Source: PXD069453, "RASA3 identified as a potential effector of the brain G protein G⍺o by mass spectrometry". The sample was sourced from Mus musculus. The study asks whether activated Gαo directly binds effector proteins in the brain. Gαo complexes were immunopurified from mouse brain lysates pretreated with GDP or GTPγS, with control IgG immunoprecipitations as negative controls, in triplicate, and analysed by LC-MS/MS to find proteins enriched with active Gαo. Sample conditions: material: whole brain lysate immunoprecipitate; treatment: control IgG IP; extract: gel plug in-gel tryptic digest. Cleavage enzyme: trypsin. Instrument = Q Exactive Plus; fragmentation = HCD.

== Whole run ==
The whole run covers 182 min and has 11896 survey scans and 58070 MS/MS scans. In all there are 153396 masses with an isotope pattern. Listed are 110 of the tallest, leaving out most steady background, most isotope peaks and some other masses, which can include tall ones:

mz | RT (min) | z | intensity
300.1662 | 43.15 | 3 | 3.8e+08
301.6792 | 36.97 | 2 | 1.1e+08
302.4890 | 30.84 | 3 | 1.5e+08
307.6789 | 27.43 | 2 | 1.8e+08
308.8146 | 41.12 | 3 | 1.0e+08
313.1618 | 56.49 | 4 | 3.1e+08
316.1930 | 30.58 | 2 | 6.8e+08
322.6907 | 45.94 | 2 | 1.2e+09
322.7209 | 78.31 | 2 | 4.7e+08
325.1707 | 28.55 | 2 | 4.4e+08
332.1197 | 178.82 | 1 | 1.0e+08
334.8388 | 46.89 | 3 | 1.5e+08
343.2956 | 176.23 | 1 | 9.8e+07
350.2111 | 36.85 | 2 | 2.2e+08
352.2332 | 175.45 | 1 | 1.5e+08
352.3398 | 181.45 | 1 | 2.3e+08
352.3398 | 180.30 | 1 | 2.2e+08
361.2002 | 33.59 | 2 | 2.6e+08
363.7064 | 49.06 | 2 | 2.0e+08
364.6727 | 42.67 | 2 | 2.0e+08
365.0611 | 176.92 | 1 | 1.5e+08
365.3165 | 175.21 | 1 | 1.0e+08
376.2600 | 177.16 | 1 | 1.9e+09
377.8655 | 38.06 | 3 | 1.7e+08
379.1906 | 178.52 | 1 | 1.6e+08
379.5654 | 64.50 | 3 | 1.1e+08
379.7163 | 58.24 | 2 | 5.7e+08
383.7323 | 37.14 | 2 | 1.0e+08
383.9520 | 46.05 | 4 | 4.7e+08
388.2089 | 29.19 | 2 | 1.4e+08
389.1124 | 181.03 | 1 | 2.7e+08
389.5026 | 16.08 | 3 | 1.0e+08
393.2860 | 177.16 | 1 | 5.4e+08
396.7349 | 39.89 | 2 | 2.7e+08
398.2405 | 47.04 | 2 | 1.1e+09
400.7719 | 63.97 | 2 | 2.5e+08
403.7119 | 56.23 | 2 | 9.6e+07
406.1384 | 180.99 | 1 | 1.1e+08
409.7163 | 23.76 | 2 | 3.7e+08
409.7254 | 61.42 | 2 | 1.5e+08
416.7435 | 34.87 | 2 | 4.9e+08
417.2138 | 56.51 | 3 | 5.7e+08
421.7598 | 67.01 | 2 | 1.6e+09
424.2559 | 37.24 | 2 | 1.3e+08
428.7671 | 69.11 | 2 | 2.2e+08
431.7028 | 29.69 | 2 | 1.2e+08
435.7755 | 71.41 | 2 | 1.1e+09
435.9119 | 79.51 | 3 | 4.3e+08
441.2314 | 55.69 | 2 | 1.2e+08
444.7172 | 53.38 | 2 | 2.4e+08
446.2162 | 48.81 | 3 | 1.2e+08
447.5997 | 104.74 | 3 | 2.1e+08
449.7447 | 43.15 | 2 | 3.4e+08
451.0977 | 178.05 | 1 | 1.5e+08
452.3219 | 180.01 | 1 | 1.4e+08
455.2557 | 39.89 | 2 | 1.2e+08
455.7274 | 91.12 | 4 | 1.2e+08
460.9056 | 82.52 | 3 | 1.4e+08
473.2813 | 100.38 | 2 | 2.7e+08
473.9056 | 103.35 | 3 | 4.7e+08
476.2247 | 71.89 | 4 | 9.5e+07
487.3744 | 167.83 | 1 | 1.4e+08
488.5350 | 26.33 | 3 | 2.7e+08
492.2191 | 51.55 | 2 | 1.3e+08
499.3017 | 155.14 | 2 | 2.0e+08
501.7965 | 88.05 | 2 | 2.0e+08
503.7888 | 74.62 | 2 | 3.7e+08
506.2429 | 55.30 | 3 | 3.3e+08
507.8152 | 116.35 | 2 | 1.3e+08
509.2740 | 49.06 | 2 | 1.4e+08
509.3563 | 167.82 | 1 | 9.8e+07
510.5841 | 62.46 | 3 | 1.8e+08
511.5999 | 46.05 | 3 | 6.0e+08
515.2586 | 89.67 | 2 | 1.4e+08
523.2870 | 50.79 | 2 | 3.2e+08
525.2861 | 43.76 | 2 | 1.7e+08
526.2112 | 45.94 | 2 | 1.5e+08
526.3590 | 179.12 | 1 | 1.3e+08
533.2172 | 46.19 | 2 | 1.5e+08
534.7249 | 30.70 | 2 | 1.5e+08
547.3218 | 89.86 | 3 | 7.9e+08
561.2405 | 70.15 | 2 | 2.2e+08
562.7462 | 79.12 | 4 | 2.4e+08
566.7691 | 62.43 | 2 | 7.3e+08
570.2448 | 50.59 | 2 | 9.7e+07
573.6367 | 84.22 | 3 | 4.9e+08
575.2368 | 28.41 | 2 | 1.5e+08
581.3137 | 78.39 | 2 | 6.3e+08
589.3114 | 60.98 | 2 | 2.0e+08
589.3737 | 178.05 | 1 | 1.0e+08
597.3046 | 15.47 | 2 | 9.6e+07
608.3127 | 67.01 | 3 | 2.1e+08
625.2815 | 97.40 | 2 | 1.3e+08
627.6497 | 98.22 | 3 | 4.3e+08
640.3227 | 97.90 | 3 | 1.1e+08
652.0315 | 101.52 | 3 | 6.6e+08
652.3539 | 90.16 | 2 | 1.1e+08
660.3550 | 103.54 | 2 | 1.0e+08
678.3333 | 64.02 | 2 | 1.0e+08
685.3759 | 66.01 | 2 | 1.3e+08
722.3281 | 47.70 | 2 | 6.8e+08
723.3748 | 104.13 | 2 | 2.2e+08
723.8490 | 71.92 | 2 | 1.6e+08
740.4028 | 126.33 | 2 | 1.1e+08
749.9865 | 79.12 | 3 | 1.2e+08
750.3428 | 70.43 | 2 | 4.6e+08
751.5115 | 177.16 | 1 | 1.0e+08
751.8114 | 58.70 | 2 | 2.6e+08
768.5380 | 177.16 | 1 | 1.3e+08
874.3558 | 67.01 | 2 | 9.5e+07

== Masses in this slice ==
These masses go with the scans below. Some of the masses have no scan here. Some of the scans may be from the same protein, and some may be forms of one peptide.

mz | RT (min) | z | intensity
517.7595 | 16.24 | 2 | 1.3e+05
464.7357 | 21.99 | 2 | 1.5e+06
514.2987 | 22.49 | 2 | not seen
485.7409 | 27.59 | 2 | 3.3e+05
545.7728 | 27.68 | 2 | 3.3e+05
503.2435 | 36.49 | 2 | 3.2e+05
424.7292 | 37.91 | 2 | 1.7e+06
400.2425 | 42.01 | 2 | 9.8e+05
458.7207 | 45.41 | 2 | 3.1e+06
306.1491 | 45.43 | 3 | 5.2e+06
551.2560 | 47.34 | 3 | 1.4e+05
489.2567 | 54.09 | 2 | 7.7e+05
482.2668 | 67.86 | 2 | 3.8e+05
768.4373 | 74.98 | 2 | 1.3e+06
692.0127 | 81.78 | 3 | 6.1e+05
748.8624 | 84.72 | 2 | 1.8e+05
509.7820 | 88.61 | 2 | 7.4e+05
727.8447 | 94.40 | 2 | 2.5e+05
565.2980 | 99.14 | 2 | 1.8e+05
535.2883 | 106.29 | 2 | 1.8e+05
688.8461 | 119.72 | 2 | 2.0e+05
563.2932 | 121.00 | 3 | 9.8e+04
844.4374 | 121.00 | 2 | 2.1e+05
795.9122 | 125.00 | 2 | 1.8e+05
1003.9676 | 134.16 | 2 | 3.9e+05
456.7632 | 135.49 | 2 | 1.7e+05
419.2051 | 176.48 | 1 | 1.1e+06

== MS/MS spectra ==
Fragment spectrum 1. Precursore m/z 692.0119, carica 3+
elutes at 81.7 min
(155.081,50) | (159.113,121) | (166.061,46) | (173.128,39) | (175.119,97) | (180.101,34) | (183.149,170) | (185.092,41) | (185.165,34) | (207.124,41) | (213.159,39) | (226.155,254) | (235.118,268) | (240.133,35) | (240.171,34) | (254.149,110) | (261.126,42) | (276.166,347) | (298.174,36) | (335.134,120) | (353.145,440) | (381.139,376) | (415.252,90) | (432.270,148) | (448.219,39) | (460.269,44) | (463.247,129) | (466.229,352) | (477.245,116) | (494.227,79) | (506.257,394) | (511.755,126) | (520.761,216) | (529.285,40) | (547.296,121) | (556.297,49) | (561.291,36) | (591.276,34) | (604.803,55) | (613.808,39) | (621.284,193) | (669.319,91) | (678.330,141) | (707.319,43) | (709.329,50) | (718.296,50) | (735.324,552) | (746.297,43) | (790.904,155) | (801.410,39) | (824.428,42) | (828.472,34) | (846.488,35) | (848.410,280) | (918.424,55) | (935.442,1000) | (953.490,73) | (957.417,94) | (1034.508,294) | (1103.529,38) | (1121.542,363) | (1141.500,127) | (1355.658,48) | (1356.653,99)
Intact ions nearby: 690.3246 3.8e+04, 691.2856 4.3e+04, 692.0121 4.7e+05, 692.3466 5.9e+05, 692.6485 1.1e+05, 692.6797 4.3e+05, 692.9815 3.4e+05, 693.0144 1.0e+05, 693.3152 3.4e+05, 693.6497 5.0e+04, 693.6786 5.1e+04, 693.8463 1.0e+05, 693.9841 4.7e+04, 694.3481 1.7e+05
Plausible peptides:
- [-17.0265]-QDGPLPKPHSVSLNDTETR (confident, 99%)
From: Vesicle-associated membrane protein-associated protein A (Vapa, Q9WV55)
Matched peaks: 155.081: int GP, 175.119: y1, 207.124: int PH-CO, 226.155: int PK, 235.118: int PH, 276.166: y2, 353.145: a4, 381.139: b4, 460.269: int PKPH, 466.229: a5, 477.245: b9++, 494.227: b5, 506.257: y4, 511.755: b10-H2O++, 520.761: b10++, 547.296: int PKPHS, 561.291: b11-H2O++, 591.276: b6, 604.803: b12-H2O++, 613.808: b12++, 621.284: y5, 669.319: y12-H2O++, 678.330: y12++, 718.296: y6-NH3, 735.324: y6, 790.904: y14++, 848.410: y7, 935.442: y8, 953.490: b9, 1034.508: y9, 1103.529: y10-H2O, 1121.542: y10, 1355.658: y12

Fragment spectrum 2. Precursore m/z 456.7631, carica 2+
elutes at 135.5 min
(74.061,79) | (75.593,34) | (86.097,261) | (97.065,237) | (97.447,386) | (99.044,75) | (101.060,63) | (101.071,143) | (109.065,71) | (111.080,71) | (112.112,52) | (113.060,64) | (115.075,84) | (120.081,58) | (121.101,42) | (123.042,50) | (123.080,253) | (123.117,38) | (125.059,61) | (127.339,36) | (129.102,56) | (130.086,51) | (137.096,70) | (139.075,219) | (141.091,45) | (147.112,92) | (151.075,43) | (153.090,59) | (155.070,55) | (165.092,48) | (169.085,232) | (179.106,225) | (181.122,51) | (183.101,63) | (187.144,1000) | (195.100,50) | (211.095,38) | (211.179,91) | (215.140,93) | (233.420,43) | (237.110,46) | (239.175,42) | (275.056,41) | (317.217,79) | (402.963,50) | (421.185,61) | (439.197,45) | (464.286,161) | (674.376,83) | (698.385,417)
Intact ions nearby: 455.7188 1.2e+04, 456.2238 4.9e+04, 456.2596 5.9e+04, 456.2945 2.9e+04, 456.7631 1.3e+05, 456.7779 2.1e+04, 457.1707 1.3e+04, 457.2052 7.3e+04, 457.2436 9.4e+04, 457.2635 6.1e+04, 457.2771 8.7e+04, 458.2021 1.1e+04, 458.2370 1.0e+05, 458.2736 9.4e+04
Plausible peptides:
- TLSFFGLK (fairly confident, 90%)
From: Toll-like receptor 5 (Tlr5, Q9JLF7)
Matched peaks: 74.061: a1, 86.097: imm L/I, 120.081: imm F, 129.102: y1-H2O, 130.086: y1-NH3, 147.112: y1, 187.144: a2, 215.140: b2, 317.217: y3, 439.197: int SFFG, 464.286: y4, 698.385: y6

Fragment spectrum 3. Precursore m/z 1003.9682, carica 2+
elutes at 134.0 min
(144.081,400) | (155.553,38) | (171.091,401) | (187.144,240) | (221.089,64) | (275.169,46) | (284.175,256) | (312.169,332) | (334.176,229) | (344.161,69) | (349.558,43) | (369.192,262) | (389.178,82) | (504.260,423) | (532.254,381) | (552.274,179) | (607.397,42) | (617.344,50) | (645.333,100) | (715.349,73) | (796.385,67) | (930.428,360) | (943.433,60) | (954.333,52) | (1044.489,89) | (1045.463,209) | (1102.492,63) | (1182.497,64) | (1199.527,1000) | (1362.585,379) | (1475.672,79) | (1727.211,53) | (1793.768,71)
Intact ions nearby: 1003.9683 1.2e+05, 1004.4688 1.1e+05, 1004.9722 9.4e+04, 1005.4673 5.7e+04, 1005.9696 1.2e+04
Plausible peptides: no reliable match

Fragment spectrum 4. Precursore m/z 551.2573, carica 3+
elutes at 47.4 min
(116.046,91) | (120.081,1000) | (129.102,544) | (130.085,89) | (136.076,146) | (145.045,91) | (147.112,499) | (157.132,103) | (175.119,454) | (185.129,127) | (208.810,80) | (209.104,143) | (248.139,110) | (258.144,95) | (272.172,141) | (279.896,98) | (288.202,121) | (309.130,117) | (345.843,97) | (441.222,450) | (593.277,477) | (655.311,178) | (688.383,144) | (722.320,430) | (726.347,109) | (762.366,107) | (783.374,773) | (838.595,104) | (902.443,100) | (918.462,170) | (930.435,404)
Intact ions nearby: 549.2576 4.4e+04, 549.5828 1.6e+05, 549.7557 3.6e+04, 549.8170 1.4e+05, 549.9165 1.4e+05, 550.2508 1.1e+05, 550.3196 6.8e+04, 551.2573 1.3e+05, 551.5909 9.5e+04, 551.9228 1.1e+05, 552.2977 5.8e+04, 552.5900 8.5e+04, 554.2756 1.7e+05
Plausible peptides:
- HAVGNNEFGAVDHER (confident, 99%)
From: [Pyruvate dehydrogenase [acetyl-transferring]]-phosphatase 1, mitochondrial (Pdp1, Q3UV70)
Matched peaks: 120.081: imm F, 175.119: y1, 209.104: b2, 441.222: y3, 593.277: b6, 655.311: y5, 722.320: b7, 726.347: y6, 783.374: y7, 930.435: y8

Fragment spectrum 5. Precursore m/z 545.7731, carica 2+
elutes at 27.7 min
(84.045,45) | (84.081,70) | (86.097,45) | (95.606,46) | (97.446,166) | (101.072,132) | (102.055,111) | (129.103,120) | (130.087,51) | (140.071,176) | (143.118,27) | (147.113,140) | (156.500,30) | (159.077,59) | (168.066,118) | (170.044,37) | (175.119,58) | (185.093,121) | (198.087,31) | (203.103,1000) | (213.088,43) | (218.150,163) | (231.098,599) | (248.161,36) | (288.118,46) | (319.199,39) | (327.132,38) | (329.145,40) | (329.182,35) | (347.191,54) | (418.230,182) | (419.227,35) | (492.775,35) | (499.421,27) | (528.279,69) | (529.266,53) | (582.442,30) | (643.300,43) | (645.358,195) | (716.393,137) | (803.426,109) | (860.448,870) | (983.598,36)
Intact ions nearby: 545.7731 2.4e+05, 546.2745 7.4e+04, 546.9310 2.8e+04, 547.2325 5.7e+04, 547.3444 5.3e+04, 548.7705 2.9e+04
Plausible peptides:
- TEGSAVQAEAK (confident, 99%)
From: Arf-GAP with GTPase, ANK repeat and PH domain-containing protein 2 (Agap2, Q3UHD9)
Matched peaks: 84.045: imm E-H2O, 84.081: imm K-NH3, 101.072: imm Q, 102.055: imm E, 129.103: y1-H2O, 130.087: y1-NH3, 147.113: y1, 159.077: int SA, 203.103: a2, 213.088: b2-H2O, 218.150: y2, 231.098: b2, 288.118: b3, 329.145: int QAE, 329.182: y3-H2O, 347.191: y3, 418.230: y4, 528.279: y5-H2O, 529.266: y5-NH3, 645.358: y6, 716.393: y7, 803.426: y8, 860.448: y9

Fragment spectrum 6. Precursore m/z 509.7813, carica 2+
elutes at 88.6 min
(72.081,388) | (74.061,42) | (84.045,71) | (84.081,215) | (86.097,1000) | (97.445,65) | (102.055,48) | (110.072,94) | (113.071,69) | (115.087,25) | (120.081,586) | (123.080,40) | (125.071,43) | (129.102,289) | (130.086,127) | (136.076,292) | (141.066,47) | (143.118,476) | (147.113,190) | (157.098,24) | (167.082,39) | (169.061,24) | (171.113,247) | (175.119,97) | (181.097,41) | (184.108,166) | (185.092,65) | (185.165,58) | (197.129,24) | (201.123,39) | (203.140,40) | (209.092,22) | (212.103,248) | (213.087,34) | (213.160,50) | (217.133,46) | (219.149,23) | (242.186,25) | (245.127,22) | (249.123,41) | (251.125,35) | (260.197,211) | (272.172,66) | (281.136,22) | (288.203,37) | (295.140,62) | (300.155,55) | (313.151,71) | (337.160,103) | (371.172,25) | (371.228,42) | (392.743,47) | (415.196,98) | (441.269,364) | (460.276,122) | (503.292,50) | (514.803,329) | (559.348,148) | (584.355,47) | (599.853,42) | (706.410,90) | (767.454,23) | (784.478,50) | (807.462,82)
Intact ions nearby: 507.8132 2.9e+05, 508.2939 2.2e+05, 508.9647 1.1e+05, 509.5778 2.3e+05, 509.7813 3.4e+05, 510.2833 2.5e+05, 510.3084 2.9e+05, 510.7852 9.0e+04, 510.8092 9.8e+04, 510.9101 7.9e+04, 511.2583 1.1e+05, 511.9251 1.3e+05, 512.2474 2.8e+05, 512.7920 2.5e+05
Plausible peptides:
- [+26.0157]-ANTFVAELK (fairly confident, 90%)
From: Malate dehydrogenase, mitochondrial (Mdh2, P08249)
Matched peaks: 72.081: imm V, 74.061: imm T, 84.045: imm E-H2O, 84.081: imm K-NH3, 86.097: imm L/I, 102.055: imm E, 120.081: imm F, 129.102: y1-H2O, 130.086: y1-NH3, 143.118: int VA-CO, 147.113: y1, 171.113: int VA, 184.108: a2, 212.103: b2, 242.186: y2-H2O, 249.123: int TF, 260.197: y2, 295.140: b3-H2O, 300.155: int VAE, 313.151: b3, 371.228: y3-H2O, 460.276: y4, 559.348: y5, 706.410: y6, 807.462: y7

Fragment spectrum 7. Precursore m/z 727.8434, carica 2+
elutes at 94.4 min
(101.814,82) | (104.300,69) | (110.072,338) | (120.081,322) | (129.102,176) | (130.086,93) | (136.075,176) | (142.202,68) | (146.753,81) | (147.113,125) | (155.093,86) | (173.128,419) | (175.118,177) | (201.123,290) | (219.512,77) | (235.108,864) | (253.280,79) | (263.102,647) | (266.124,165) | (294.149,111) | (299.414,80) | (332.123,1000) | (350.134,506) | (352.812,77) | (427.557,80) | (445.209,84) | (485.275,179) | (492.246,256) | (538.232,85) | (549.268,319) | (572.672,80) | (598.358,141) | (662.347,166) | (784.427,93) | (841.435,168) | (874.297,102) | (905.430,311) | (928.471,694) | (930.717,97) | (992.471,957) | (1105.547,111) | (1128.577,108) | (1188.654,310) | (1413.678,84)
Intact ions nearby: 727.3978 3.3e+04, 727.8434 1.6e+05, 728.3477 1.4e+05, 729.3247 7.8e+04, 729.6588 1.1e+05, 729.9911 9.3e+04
Plausible peptides:
- DFSISGGELGPTM[+15.9949]K (confident, 99%)
From: Long-chain-fatty-acid--CoA ligase ACSBG1 (Acsbg1, Q99PU5)
Matched peaks: 120.081: imm F, 129.102: y1-H2O, 130.086: y1-NH3, 147.113: y1, 173.128: int SI-CO, 201.123: int SI, 235.108: a2, 263.102: b2, 294.149: y2, 332.123: b3-H2O, 350.134: b3, 445.209: b4-H2O, 492.246: y4, 549.268: y5, 598.358: y6-CH4SO, 662.347: y6, 841.435: y9-CH4SO, 905.430: y9, 928.471: y10-CH4SO, 992.471: y10, 1105.547: y11

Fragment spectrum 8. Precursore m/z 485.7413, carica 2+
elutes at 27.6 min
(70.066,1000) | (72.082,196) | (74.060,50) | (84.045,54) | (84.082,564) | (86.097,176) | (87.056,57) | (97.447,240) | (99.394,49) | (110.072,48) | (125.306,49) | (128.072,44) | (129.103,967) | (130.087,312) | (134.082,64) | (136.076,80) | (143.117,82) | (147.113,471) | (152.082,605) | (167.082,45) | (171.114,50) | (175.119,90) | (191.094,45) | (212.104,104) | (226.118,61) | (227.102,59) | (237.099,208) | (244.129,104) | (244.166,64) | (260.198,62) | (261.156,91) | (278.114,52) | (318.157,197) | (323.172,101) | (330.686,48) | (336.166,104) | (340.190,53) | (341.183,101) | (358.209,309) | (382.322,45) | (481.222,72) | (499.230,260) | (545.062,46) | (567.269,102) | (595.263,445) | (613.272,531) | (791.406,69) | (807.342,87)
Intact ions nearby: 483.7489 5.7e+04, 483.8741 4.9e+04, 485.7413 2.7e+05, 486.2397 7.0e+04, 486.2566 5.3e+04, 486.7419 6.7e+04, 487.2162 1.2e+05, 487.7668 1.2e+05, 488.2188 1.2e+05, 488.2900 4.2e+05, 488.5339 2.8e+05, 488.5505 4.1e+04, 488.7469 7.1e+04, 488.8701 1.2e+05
Plausible peptides:
- [+42.0106]-HGVYNPNK (fairly confident, 85%)
From: Malate dehydrogenase, mitochondrial (Mdh2, P08249)
Matched peaks: 70.066: imm P, 72.082: imm V, 84.082: imm K-NH3, 87.056: imm N, 110.072: imm H, 129.103: y1-H2O, 130.087: y1-NH3, 136.076: imm Y, 147.113: y1, 152.082: a1, 212.104: int NP, 237.099: b2, 244.129: y2-NH3, 261.156: y2, 278.114: int YN, 318.157: y5++, 336.166: b3, 341.183: y3-NH3, 358.209: y3, 481.222: b4-H2O, 499.230: b4, 595.263: b5-H2O, 613.272: b5, 791.406: y7, 807.342: b7-NH3

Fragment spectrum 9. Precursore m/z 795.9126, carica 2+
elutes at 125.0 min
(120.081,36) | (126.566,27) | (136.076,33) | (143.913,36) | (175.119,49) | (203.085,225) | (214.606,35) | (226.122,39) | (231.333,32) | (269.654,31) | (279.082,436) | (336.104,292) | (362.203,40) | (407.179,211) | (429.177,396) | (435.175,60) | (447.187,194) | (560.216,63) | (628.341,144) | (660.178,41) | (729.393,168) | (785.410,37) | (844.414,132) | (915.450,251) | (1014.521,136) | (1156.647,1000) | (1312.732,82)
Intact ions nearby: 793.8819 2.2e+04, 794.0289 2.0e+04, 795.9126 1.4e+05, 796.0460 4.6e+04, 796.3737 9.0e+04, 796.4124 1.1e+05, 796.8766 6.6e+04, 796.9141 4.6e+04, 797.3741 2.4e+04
Plausible peptides:
- M[+15.9949]MGVPLQC[+57.0215]SALLVR (tentative, 60%)
- MM[+15.9949]GVPLQC[+57.0215]SALLVR (doubtful, 30%)
Same sequence; the site is what is uncertain.
From: Glutamate decarboxylase 2 (Gad2, P48320)
Matched peaks (best match): 175.119: y1, 279.082: b2, 336.104: b3, 407.179: a4, 435.175: b4, 1156.647: y10, 1312.732: y12

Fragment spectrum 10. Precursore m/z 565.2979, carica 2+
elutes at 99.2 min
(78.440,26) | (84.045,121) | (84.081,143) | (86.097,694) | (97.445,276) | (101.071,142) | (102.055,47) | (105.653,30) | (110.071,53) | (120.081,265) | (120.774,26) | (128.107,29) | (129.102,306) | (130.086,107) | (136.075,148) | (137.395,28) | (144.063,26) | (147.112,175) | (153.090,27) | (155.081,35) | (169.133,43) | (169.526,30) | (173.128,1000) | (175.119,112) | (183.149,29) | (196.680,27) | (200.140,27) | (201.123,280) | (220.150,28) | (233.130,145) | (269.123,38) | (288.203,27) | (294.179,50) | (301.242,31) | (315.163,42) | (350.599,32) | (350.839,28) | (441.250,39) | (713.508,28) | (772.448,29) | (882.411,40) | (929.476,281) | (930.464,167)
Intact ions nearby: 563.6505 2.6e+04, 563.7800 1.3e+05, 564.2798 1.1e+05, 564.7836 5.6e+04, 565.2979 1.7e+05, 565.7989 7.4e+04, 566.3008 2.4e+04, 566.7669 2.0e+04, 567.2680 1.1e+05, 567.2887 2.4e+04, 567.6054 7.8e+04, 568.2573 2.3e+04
Plausible peptides:
- TVSSSNLFFK (tentative, 55%)
From: FERM domain-containing protein 5 (Frmd5, Q6P5H6), if the peptide is right
Matched peaks: 84.081: imm K-NH3, 86.097: imm L/I, 120.081: imm F, 129.102: y1-H2O, 130.086: y1-NH3, 147.112: y1, 173.128: a2, 201.123: b2, 294.179: y2, 315.163: int SNL, 441.250: y3, 929.476: y8

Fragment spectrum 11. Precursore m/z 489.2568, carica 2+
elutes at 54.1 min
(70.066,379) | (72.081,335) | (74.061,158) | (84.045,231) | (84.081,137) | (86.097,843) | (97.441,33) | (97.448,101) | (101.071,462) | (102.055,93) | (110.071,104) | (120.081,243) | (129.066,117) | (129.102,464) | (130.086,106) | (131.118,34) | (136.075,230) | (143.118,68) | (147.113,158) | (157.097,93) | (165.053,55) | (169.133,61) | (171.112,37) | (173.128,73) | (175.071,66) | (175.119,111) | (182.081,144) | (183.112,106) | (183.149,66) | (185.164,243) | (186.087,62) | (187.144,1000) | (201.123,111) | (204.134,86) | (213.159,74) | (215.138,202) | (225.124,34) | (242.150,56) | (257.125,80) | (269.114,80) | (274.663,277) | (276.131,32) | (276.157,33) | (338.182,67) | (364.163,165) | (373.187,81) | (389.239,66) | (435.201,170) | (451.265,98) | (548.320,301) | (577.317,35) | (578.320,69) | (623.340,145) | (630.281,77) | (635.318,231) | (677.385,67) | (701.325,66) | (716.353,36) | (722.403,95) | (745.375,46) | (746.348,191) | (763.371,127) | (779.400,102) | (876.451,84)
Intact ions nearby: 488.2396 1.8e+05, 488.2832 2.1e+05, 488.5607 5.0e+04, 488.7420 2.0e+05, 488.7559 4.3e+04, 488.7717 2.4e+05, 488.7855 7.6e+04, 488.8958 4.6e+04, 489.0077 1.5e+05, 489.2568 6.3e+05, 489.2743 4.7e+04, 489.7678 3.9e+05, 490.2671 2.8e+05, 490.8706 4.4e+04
Plausible peptides:
- TLQSLAC[+57.0215]GK (confident, 99%)
From: Cullin-4B (Cul4b, A2A432) (or a close relative)
Matched peaks: 74.061: a1, 84.045: imm Q-NH3, 84.081: imm K-NH3, 86.097: imm L/I, 101.071: imm Q, 129.102: y1-H2O, 130.086: y1-NH3, 147.113: y1, 187.144: a2, 204.134: y2, 215.138: b2, 364.163: y3, 373.187: y7-H2O++, 435.201: y4, 635.318: y6, 746.348: y7-NH3, 763.371: y7, 876.451: y8
Apparently also in the isolation window: AGQVAYLEK/2 at m/z 489.77, with 129.066: b2, 257.125: b3, 276.157: y2, 389.239: y3, 623.340: y5, 722.403: y6

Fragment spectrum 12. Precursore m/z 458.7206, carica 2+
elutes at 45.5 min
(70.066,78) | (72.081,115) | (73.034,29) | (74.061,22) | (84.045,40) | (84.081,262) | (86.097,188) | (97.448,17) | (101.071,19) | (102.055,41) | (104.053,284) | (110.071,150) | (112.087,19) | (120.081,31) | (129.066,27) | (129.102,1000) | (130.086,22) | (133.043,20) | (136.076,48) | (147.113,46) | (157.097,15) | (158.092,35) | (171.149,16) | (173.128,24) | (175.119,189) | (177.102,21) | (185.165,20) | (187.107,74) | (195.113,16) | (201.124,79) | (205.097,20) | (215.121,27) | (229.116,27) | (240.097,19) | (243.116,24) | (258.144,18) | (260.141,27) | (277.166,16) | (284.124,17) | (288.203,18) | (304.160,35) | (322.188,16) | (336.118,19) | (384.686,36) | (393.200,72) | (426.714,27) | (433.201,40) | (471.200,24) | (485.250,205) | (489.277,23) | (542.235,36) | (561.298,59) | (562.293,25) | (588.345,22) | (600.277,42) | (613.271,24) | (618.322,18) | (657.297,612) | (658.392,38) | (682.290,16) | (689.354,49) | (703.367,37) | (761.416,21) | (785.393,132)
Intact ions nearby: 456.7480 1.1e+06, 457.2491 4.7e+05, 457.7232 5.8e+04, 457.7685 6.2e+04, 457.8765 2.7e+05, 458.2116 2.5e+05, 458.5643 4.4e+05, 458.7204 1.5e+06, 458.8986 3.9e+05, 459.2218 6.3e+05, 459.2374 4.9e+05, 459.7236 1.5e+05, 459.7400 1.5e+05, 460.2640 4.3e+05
Plausible peptides:
- MKGDYFR (confident, 99%)
From: 14-3-3 protein theta (Ywhaq, P68254) (or a close relative)
Matched peaks: 84.081: imm K-NH3, 104.053: imm M, 112.087: imm R-NH3, 120.081: imm F, 136.076: imm Y, 158.092: y1-NH3, 175.119: y1, 243.116: b2-NH3, 260.141: b2, 322.188: y2, 336.118: int GDY, 384.686: y6-NH3++, 393.200: y6++, 485.250: y3, 600.277: y4, 657.297: y5, 785.393: y6

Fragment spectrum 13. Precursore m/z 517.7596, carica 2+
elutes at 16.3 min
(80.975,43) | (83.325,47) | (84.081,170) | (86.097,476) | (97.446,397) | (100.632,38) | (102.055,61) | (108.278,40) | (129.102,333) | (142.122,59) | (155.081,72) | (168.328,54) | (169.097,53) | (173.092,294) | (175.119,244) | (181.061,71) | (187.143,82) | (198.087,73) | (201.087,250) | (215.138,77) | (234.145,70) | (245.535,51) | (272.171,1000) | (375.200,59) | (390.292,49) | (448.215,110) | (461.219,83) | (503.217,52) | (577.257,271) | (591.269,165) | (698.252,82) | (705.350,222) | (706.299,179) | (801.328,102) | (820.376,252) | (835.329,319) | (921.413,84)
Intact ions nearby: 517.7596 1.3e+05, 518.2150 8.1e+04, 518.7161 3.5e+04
Plausible peptides:
- ITDKESGER (confident, 99%)
From: Regulation of nuclear pre-mRNA domain-containing protein 1A (Rprd1a, Q8VDS4)
Matched peaks: 84.081: imm K-NH3, 86.097: imm L/I, 102.055: imm E, 175.119: y1, 187.143: a2, 215.138: b2, 448.215: y4, 461.219: y8++, 577.257: y5, 705.350: y6, 820.376: y7, 921.413: y8

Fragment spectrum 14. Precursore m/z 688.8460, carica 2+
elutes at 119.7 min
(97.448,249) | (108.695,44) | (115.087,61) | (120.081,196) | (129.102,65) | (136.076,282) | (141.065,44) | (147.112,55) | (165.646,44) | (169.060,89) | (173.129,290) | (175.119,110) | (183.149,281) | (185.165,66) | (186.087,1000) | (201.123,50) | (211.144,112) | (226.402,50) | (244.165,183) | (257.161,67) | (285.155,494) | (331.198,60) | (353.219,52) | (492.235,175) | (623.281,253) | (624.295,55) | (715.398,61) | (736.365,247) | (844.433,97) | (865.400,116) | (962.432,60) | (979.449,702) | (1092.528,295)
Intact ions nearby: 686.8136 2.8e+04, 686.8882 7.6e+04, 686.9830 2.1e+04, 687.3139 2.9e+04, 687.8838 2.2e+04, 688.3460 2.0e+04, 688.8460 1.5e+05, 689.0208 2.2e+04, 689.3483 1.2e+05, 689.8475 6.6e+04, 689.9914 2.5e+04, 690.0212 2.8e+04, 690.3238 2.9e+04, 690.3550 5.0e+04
Plausible peptides:
- ANVINEIMSTER (confident, 99%)
From: Rho guanine nucleotide exchange factor 9 (Arhgef9, Q3UTH8)
Matched peaks: 169.060: b2-NH3, 175.119: y1, 186.087: b2, 257.161: a3, 285.155: b3, 492.235: y4, 623.281: y5, 624.295: b6-NH3, 736.365: y6, 865.400: y7, 979.449: y8, 1092.528: y9

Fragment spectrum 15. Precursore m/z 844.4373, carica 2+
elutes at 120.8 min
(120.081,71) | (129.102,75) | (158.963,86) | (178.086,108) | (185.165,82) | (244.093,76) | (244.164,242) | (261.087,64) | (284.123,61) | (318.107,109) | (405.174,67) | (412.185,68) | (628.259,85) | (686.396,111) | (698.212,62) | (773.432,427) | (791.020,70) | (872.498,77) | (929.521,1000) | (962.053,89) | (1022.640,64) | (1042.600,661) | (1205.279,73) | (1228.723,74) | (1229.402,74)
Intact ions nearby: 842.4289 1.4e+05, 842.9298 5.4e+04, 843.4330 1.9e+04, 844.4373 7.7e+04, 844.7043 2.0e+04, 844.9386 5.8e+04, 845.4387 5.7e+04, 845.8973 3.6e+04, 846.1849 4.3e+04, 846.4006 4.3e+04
Plausible peptides:
- TDQDSVIGVSPAVMIR (fairly confident, 90%)
From: MAP kinase-activating death domain protein (Madd, Q80U28)
Matched peaks: 244.093: int DQ, 628.259: b6-H2O, 686.396: y6, 773.432: y7, 872.498: y8, 929.521: y9, 1042.600: y10

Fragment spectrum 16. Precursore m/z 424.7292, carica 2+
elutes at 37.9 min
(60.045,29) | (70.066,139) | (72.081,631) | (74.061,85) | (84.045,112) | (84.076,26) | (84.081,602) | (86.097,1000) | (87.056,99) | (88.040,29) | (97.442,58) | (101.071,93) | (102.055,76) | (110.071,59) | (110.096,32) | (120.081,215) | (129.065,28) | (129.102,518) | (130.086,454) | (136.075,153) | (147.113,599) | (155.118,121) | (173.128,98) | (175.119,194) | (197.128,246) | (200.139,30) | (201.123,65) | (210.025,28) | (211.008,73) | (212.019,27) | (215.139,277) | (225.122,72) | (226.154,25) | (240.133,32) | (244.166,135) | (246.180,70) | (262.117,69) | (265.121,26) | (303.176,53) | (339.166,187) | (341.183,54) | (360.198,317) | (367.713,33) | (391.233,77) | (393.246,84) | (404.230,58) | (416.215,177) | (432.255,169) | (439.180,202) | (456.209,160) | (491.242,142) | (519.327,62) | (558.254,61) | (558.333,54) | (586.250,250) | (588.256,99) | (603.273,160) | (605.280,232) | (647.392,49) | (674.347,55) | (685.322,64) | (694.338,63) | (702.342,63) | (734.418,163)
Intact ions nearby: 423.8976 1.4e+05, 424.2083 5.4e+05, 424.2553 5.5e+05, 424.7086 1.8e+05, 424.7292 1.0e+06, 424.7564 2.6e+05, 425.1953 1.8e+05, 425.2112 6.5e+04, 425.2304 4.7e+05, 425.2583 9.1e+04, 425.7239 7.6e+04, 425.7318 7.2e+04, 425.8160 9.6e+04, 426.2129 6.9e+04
Plausible peptides:
- [+26.0157]-KGEDFVK (fairly confident, 90%)
From: Malate dehydrogenase, mitochondrial (Mdh2, P08249)
Matched peaks: 72.081: imm V, 84.045: imm E-H2O, 84.081: imm K-NH3, 88.040: imm D, 102.055: imm E, 120.081: imm F, 129.102: y1-H2O, 130.086: y1-NH3, 147.113: y1, 155.118: b1, 246.180: y2, 341.183: b3, 393.246: y3, 416.215: precursor-NH3++, 439.180: b4-NH3, 456.209: b4, 491.242: y4-NH3, 586.250: b5-NH3, 603.273: b5, 674.347: a6, 685.322: b6-NH3, 694.338: y6, 702.342: b6

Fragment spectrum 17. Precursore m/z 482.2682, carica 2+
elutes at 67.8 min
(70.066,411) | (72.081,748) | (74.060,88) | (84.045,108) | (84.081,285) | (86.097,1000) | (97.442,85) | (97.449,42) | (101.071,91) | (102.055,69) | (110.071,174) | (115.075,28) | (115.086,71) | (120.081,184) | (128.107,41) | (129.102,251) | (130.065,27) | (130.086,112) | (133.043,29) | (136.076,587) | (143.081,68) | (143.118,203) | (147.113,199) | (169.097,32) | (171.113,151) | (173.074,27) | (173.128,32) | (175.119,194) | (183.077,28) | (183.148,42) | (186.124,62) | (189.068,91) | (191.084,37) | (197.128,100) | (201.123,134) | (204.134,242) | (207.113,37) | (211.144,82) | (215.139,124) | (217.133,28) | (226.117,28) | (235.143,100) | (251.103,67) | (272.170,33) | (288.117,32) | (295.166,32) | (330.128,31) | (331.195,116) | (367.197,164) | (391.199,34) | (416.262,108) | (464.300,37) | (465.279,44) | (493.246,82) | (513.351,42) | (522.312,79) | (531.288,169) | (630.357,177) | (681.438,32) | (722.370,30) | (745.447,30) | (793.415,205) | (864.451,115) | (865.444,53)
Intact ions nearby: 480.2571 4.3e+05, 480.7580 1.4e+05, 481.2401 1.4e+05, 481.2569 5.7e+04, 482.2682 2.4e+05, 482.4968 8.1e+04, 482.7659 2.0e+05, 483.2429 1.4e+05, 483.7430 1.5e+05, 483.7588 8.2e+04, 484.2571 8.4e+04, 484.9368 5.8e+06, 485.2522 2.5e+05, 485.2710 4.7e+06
Plausible peptides:
- VAYVDLQR (confident, 99%)
From: Toll-like receptor 5 (Tlr5, Q9JLF7)
Matched peaks: 72.081: imm V, 84.045: imm Q-NH3, 86.097: imm L/I, 101.071: imm Q, 136.076: imm Y, 143.118: a2, 171.113: b2, 175.119: y1, 416.262: y3, 531.288: y4, 630.357: y5, 793.415: y6, 864.451: y7

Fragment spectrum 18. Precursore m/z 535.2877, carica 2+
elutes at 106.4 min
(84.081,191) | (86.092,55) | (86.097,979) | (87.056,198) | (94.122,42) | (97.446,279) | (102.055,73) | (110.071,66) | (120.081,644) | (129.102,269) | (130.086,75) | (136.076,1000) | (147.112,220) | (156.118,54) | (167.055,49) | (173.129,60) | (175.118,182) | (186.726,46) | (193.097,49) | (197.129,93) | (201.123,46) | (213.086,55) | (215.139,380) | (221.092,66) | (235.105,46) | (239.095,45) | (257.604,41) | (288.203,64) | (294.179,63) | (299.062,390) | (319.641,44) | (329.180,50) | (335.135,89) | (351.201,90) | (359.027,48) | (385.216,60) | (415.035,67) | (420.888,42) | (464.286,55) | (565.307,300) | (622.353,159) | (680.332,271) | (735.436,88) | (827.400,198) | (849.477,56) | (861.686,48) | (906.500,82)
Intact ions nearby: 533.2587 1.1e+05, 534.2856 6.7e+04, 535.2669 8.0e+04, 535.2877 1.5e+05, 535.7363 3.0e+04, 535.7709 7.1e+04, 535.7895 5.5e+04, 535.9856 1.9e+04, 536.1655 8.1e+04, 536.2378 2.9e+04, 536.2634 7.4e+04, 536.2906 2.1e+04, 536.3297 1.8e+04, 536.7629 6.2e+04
Plausible peptides:
- YGNLSALGFK (confident, 99%)
From: Long-chain-fatty-acid--CoA ligase ACSBG1 (Acsbg1, Q99PU5)
Matched peaks: 84.081: imm K-NH3, 86.097: imm L/I, 87.056: imm N, 120.081: imm F, 129.102: y1-H2O, 130.086: y1-NH3, 136.076: imm Y, 147.112: y1, 173.129: int LS-CO, 193.097: a2, 201.123: int LS, 221.092: b2, 294.179: y2, 329.180: int SALG, 335.135: b3, 351.201: y3, 464.286: y4, 622.353: y6, 735.436: y7, 849.477: y8, 906.500: y9

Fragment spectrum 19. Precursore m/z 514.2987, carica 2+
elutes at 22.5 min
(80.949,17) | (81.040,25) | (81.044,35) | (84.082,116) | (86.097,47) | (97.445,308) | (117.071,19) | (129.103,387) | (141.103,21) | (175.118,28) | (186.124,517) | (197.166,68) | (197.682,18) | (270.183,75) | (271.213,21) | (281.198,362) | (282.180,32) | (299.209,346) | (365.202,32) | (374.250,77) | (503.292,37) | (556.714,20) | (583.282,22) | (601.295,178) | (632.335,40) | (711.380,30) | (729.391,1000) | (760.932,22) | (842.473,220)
Plausible peptides:
- GKLPEEARK (confident, 99%)
From: Glucose-6-phosphate isomerase (Gpi, P06745)
Matched peaks: 84.082: imm K-NH3, 86.097: imm L/I, 129.103: y1-H2O, 186.124: b2, 271.213: a3, 281.198: b3-H2O, 282.180: b3-NH3, 299.209: b3, 365.202: y6++, 374.250: y3, 503.292: y4, 583.282: int PEEAR, 632.335: y5, 711.380: y6-H2O, 729.391: y6, 842.473: y7

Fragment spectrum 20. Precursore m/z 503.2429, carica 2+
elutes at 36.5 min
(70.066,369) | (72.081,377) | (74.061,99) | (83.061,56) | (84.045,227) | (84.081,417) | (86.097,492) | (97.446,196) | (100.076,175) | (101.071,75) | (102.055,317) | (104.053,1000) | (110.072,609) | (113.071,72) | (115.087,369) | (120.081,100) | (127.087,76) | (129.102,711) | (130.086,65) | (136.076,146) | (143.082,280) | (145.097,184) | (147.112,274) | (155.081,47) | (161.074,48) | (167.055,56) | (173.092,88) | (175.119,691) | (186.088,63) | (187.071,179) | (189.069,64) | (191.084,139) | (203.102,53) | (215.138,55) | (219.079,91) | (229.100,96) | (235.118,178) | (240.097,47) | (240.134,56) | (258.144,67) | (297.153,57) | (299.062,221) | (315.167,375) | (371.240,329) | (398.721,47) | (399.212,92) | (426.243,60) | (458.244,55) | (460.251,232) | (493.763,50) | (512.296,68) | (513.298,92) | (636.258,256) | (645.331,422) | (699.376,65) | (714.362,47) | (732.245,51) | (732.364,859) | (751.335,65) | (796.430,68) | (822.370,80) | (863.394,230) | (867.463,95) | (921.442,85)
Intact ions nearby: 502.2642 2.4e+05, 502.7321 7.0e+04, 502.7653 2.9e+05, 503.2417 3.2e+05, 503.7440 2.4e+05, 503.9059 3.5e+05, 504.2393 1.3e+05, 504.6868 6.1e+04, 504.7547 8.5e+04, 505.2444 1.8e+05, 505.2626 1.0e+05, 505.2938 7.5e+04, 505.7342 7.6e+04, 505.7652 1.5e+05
Plausible peptides:
- AAMSGQGIDR (confident, 99%)
From: Palmitoyl thioesterase CPT1C (Cpt1c, Q8BGD5)
Matched peaks: 84.045: imm Q-NH3, 86.097: imm L/I, 101.071: imm Q, 104.053: imm M, 115.087: a2, 143.082: b2, 175.119: y1, 460.251: y4, 645.331: y6, 732.364: y7

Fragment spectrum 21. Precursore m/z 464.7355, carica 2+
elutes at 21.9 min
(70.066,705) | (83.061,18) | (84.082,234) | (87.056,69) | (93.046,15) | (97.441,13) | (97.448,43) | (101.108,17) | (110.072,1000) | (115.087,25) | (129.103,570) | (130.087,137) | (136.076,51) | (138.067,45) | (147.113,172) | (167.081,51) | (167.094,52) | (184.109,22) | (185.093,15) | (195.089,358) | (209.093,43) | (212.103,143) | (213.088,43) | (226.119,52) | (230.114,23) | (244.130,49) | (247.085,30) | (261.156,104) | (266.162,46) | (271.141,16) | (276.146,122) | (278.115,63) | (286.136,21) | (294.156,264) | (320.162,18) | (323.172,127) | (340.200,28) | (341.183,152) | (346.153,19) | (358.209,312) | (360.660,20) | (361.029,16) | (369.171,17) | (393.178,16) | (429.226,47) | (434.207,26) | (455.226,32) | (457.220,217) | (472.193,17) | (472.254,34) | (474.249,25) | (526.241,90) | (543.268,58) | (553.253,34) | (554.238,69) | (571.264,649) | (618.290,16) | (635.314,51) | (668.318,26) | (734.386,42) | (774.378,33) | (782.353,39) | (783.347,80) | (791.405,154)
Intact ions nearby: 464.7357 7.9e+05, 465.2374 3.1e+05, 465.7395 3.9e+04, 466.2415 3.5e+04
Relative to scan 8, the neutral mass is about 42.01 Da lighter. Shared peaks include scan 8's y1, y2, y3 and y7. Shifted by that mass: scan 8's b2 to 195.089, b3 to 294.156, b4 to 457.220, b5 to 571.264.
Plausible peptides:
- HGVYNPNK (confident, 99%)
From: Malate dehydrogenase, mitochondrial (Mdh2, P08249)
Matched peaks: 70.066: imm P, 84.082: imm K-NH3, 87.056: imm N, 101.108: imm K, 110.072: imm H, 129.103: y1-H2O, 130.087: y1-NH3, 136.076: imm Y, 147.113: y1, 167.094: a2, 184.109: int NP-CO, 195.089: b2, 212.103: int NP, 244.130: y2-NH3, 261.156: y2, 266.162: a3, 276.146: b3-H2O, 278.115: int YN, 286.136: b5++, 294.156: b3, 320.162: int GVY, 340.200: y3-H2O, 341.183: y3-NH3, 358.209: y3, 429.226: a4, 434.207: int GVYN, 455.226: y4-NH3, 457.220: b4, 472.254: y4, 543.268: a5, 553.253: b5-H2O, 554.238: b5-NH3, 571.264: b5, 618.290: y5-NH3, 635.314: y5, 668.318: b6, 734.386: y6, 774.378: y7-NH3, 782.353: b7, 791.405: y7

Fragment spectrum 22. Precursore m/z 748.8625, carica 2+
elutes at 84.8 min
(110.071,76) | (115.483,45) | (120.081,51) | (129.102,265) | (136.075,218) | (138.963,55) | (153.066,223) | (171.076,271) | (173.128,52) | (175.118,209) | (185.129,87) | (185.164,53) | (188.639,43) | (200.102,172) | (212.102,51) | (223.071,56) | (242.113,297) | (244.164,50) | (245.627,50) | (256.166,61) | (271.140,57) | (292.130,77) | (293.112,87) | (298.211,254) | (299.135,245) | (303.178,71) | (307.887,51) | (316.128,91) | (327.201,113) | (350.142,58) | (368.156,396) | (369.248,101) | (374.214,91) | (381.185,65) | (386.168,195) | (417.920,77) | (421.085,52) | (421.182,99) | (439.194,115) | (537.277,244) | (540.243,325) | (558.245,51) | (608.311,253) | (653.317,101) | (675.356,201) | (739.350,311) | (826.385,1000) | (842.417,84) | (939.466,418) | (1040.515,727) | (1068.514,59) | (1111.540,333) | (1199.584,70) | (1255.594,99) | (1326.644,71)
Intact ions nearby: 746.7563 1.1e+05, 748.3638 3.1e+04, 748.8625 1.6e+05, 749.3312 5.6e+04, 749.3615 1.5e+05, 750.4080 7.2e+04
Plausible peptides:
- [+42.0106]-AGAGSATLSMAYAGAR (fairly confident, 90%)
From: Malate dehydrogenase, mitochondrial (Mdh2, P08249)
Matched peaks: 136.075: imm Y, 153.066: b2-H2O, 171.076: b2, 175.118: y1, 200.102: int AGA, 242.113: b3, 271.140: a4, 292.130: int YAG, 299.135: b4, 303.178: y3, 368.156: b5-H2O, 374.214: y4, 386.168: b5, 439.194: b6-H2O, 537.277: y5, 540.243: b7-H2O, 558.245: b7, 608.311: y6, 653.317: b8-H2O, 739.350: y7, 826.385: y8, 939.466: y9, 1040.515: y10, 1111.540: y11, 1255.594: y13, 1326.644: y14

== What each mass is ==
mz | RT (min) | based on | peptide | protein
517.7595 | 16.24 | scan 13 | ITDKESGER | Rprd1a
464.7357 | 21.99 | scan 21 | HGVYNPNK | Mdh2
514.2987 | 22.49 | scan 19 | GKLPEEARK | Gpi
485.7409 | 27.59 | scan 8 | [+42.0106]-HGVYNPNK | Mdh2
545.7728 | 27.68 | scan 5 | TEGSAVQAEAK | Agap2
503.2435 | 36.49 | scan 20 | AAMSGQGIDR | Cpt1c
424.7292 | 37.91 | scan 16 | [+26.0157]-KGEDFVK | Mdh2
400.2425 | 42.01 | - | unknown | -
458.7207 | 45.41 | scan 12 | MKGDYFR | Ywhaq (or a close relative)
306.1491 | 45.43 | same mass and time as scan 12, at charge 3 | MKGDYFR | Ywhaq (or a close relative)
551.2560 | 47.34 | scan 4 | HAVGNNEFGAVDHER | Pdp1
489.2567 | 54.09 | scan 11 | TLQSLAC[+57.0215]GK | Cul4b (or a close relative)
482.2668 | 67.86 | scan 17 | VAYVDLQR | Tlr5
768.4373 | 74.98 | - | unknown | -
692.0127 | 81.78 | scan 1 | [-17.0265]-QDGPLPKPHSVSLNDTETR | Vapa
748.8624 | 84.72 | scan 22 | [+42.0106]-AGAGSATLSMAYAGAR | Mdh2
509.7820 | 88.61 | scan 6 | [+26.0157]-ANTFVAELK | Mdh2
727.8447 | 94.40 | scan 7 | DFSISGGELGPTM[+15.9949]K | Acsbg1
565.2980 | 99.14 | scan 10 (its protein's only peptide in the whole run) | TVSSSNLFFK (uncertain) | Frmd5, if the peptide is right (rests on one peptide)
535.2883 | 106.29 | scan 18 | YGNLSALGFK | Acsbg1
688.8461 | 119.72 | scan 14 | ANVINEIMSTER | Arhgef9
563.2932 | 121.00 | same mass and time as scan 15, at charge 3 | TDQDSVIGVSPAVMIR | Madd
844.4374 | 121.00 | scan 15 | TDQDSVIGVSPAVMIR | Madd
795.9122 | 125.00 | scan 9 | M[+15.9949]MGVPLQC[+57.0215]SALLVR (site uncertain) | Gad2
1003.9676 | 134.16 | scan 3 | unknown | -
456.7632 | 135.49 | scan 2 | TLSFFGLK | Tlr5
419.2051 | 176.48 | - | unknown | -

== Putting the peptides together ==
- Scans 2 and 17: 2 peptides of Toll-like receptor 5 (Tlr5, Q9JLF7). These scans cover residues 198-205 and 363-370 of its 859 residues.
- Scans 6, 8, 16, 21 and 22: 4 peptides of Malate dehydrogenase, mitochondrial (Mdh2, P08249). These scans cover residues 158-165, 177-185, 242-257 and 329-335 of its 338 residues.
- Scans 7 and 18: 2 peptides of Long-chain-fatty-acid--CoA ligase ACSBG1 (Acsbg1, Q99PU5). These scans cover residues 113-122 and 685-698 of its 721 residues.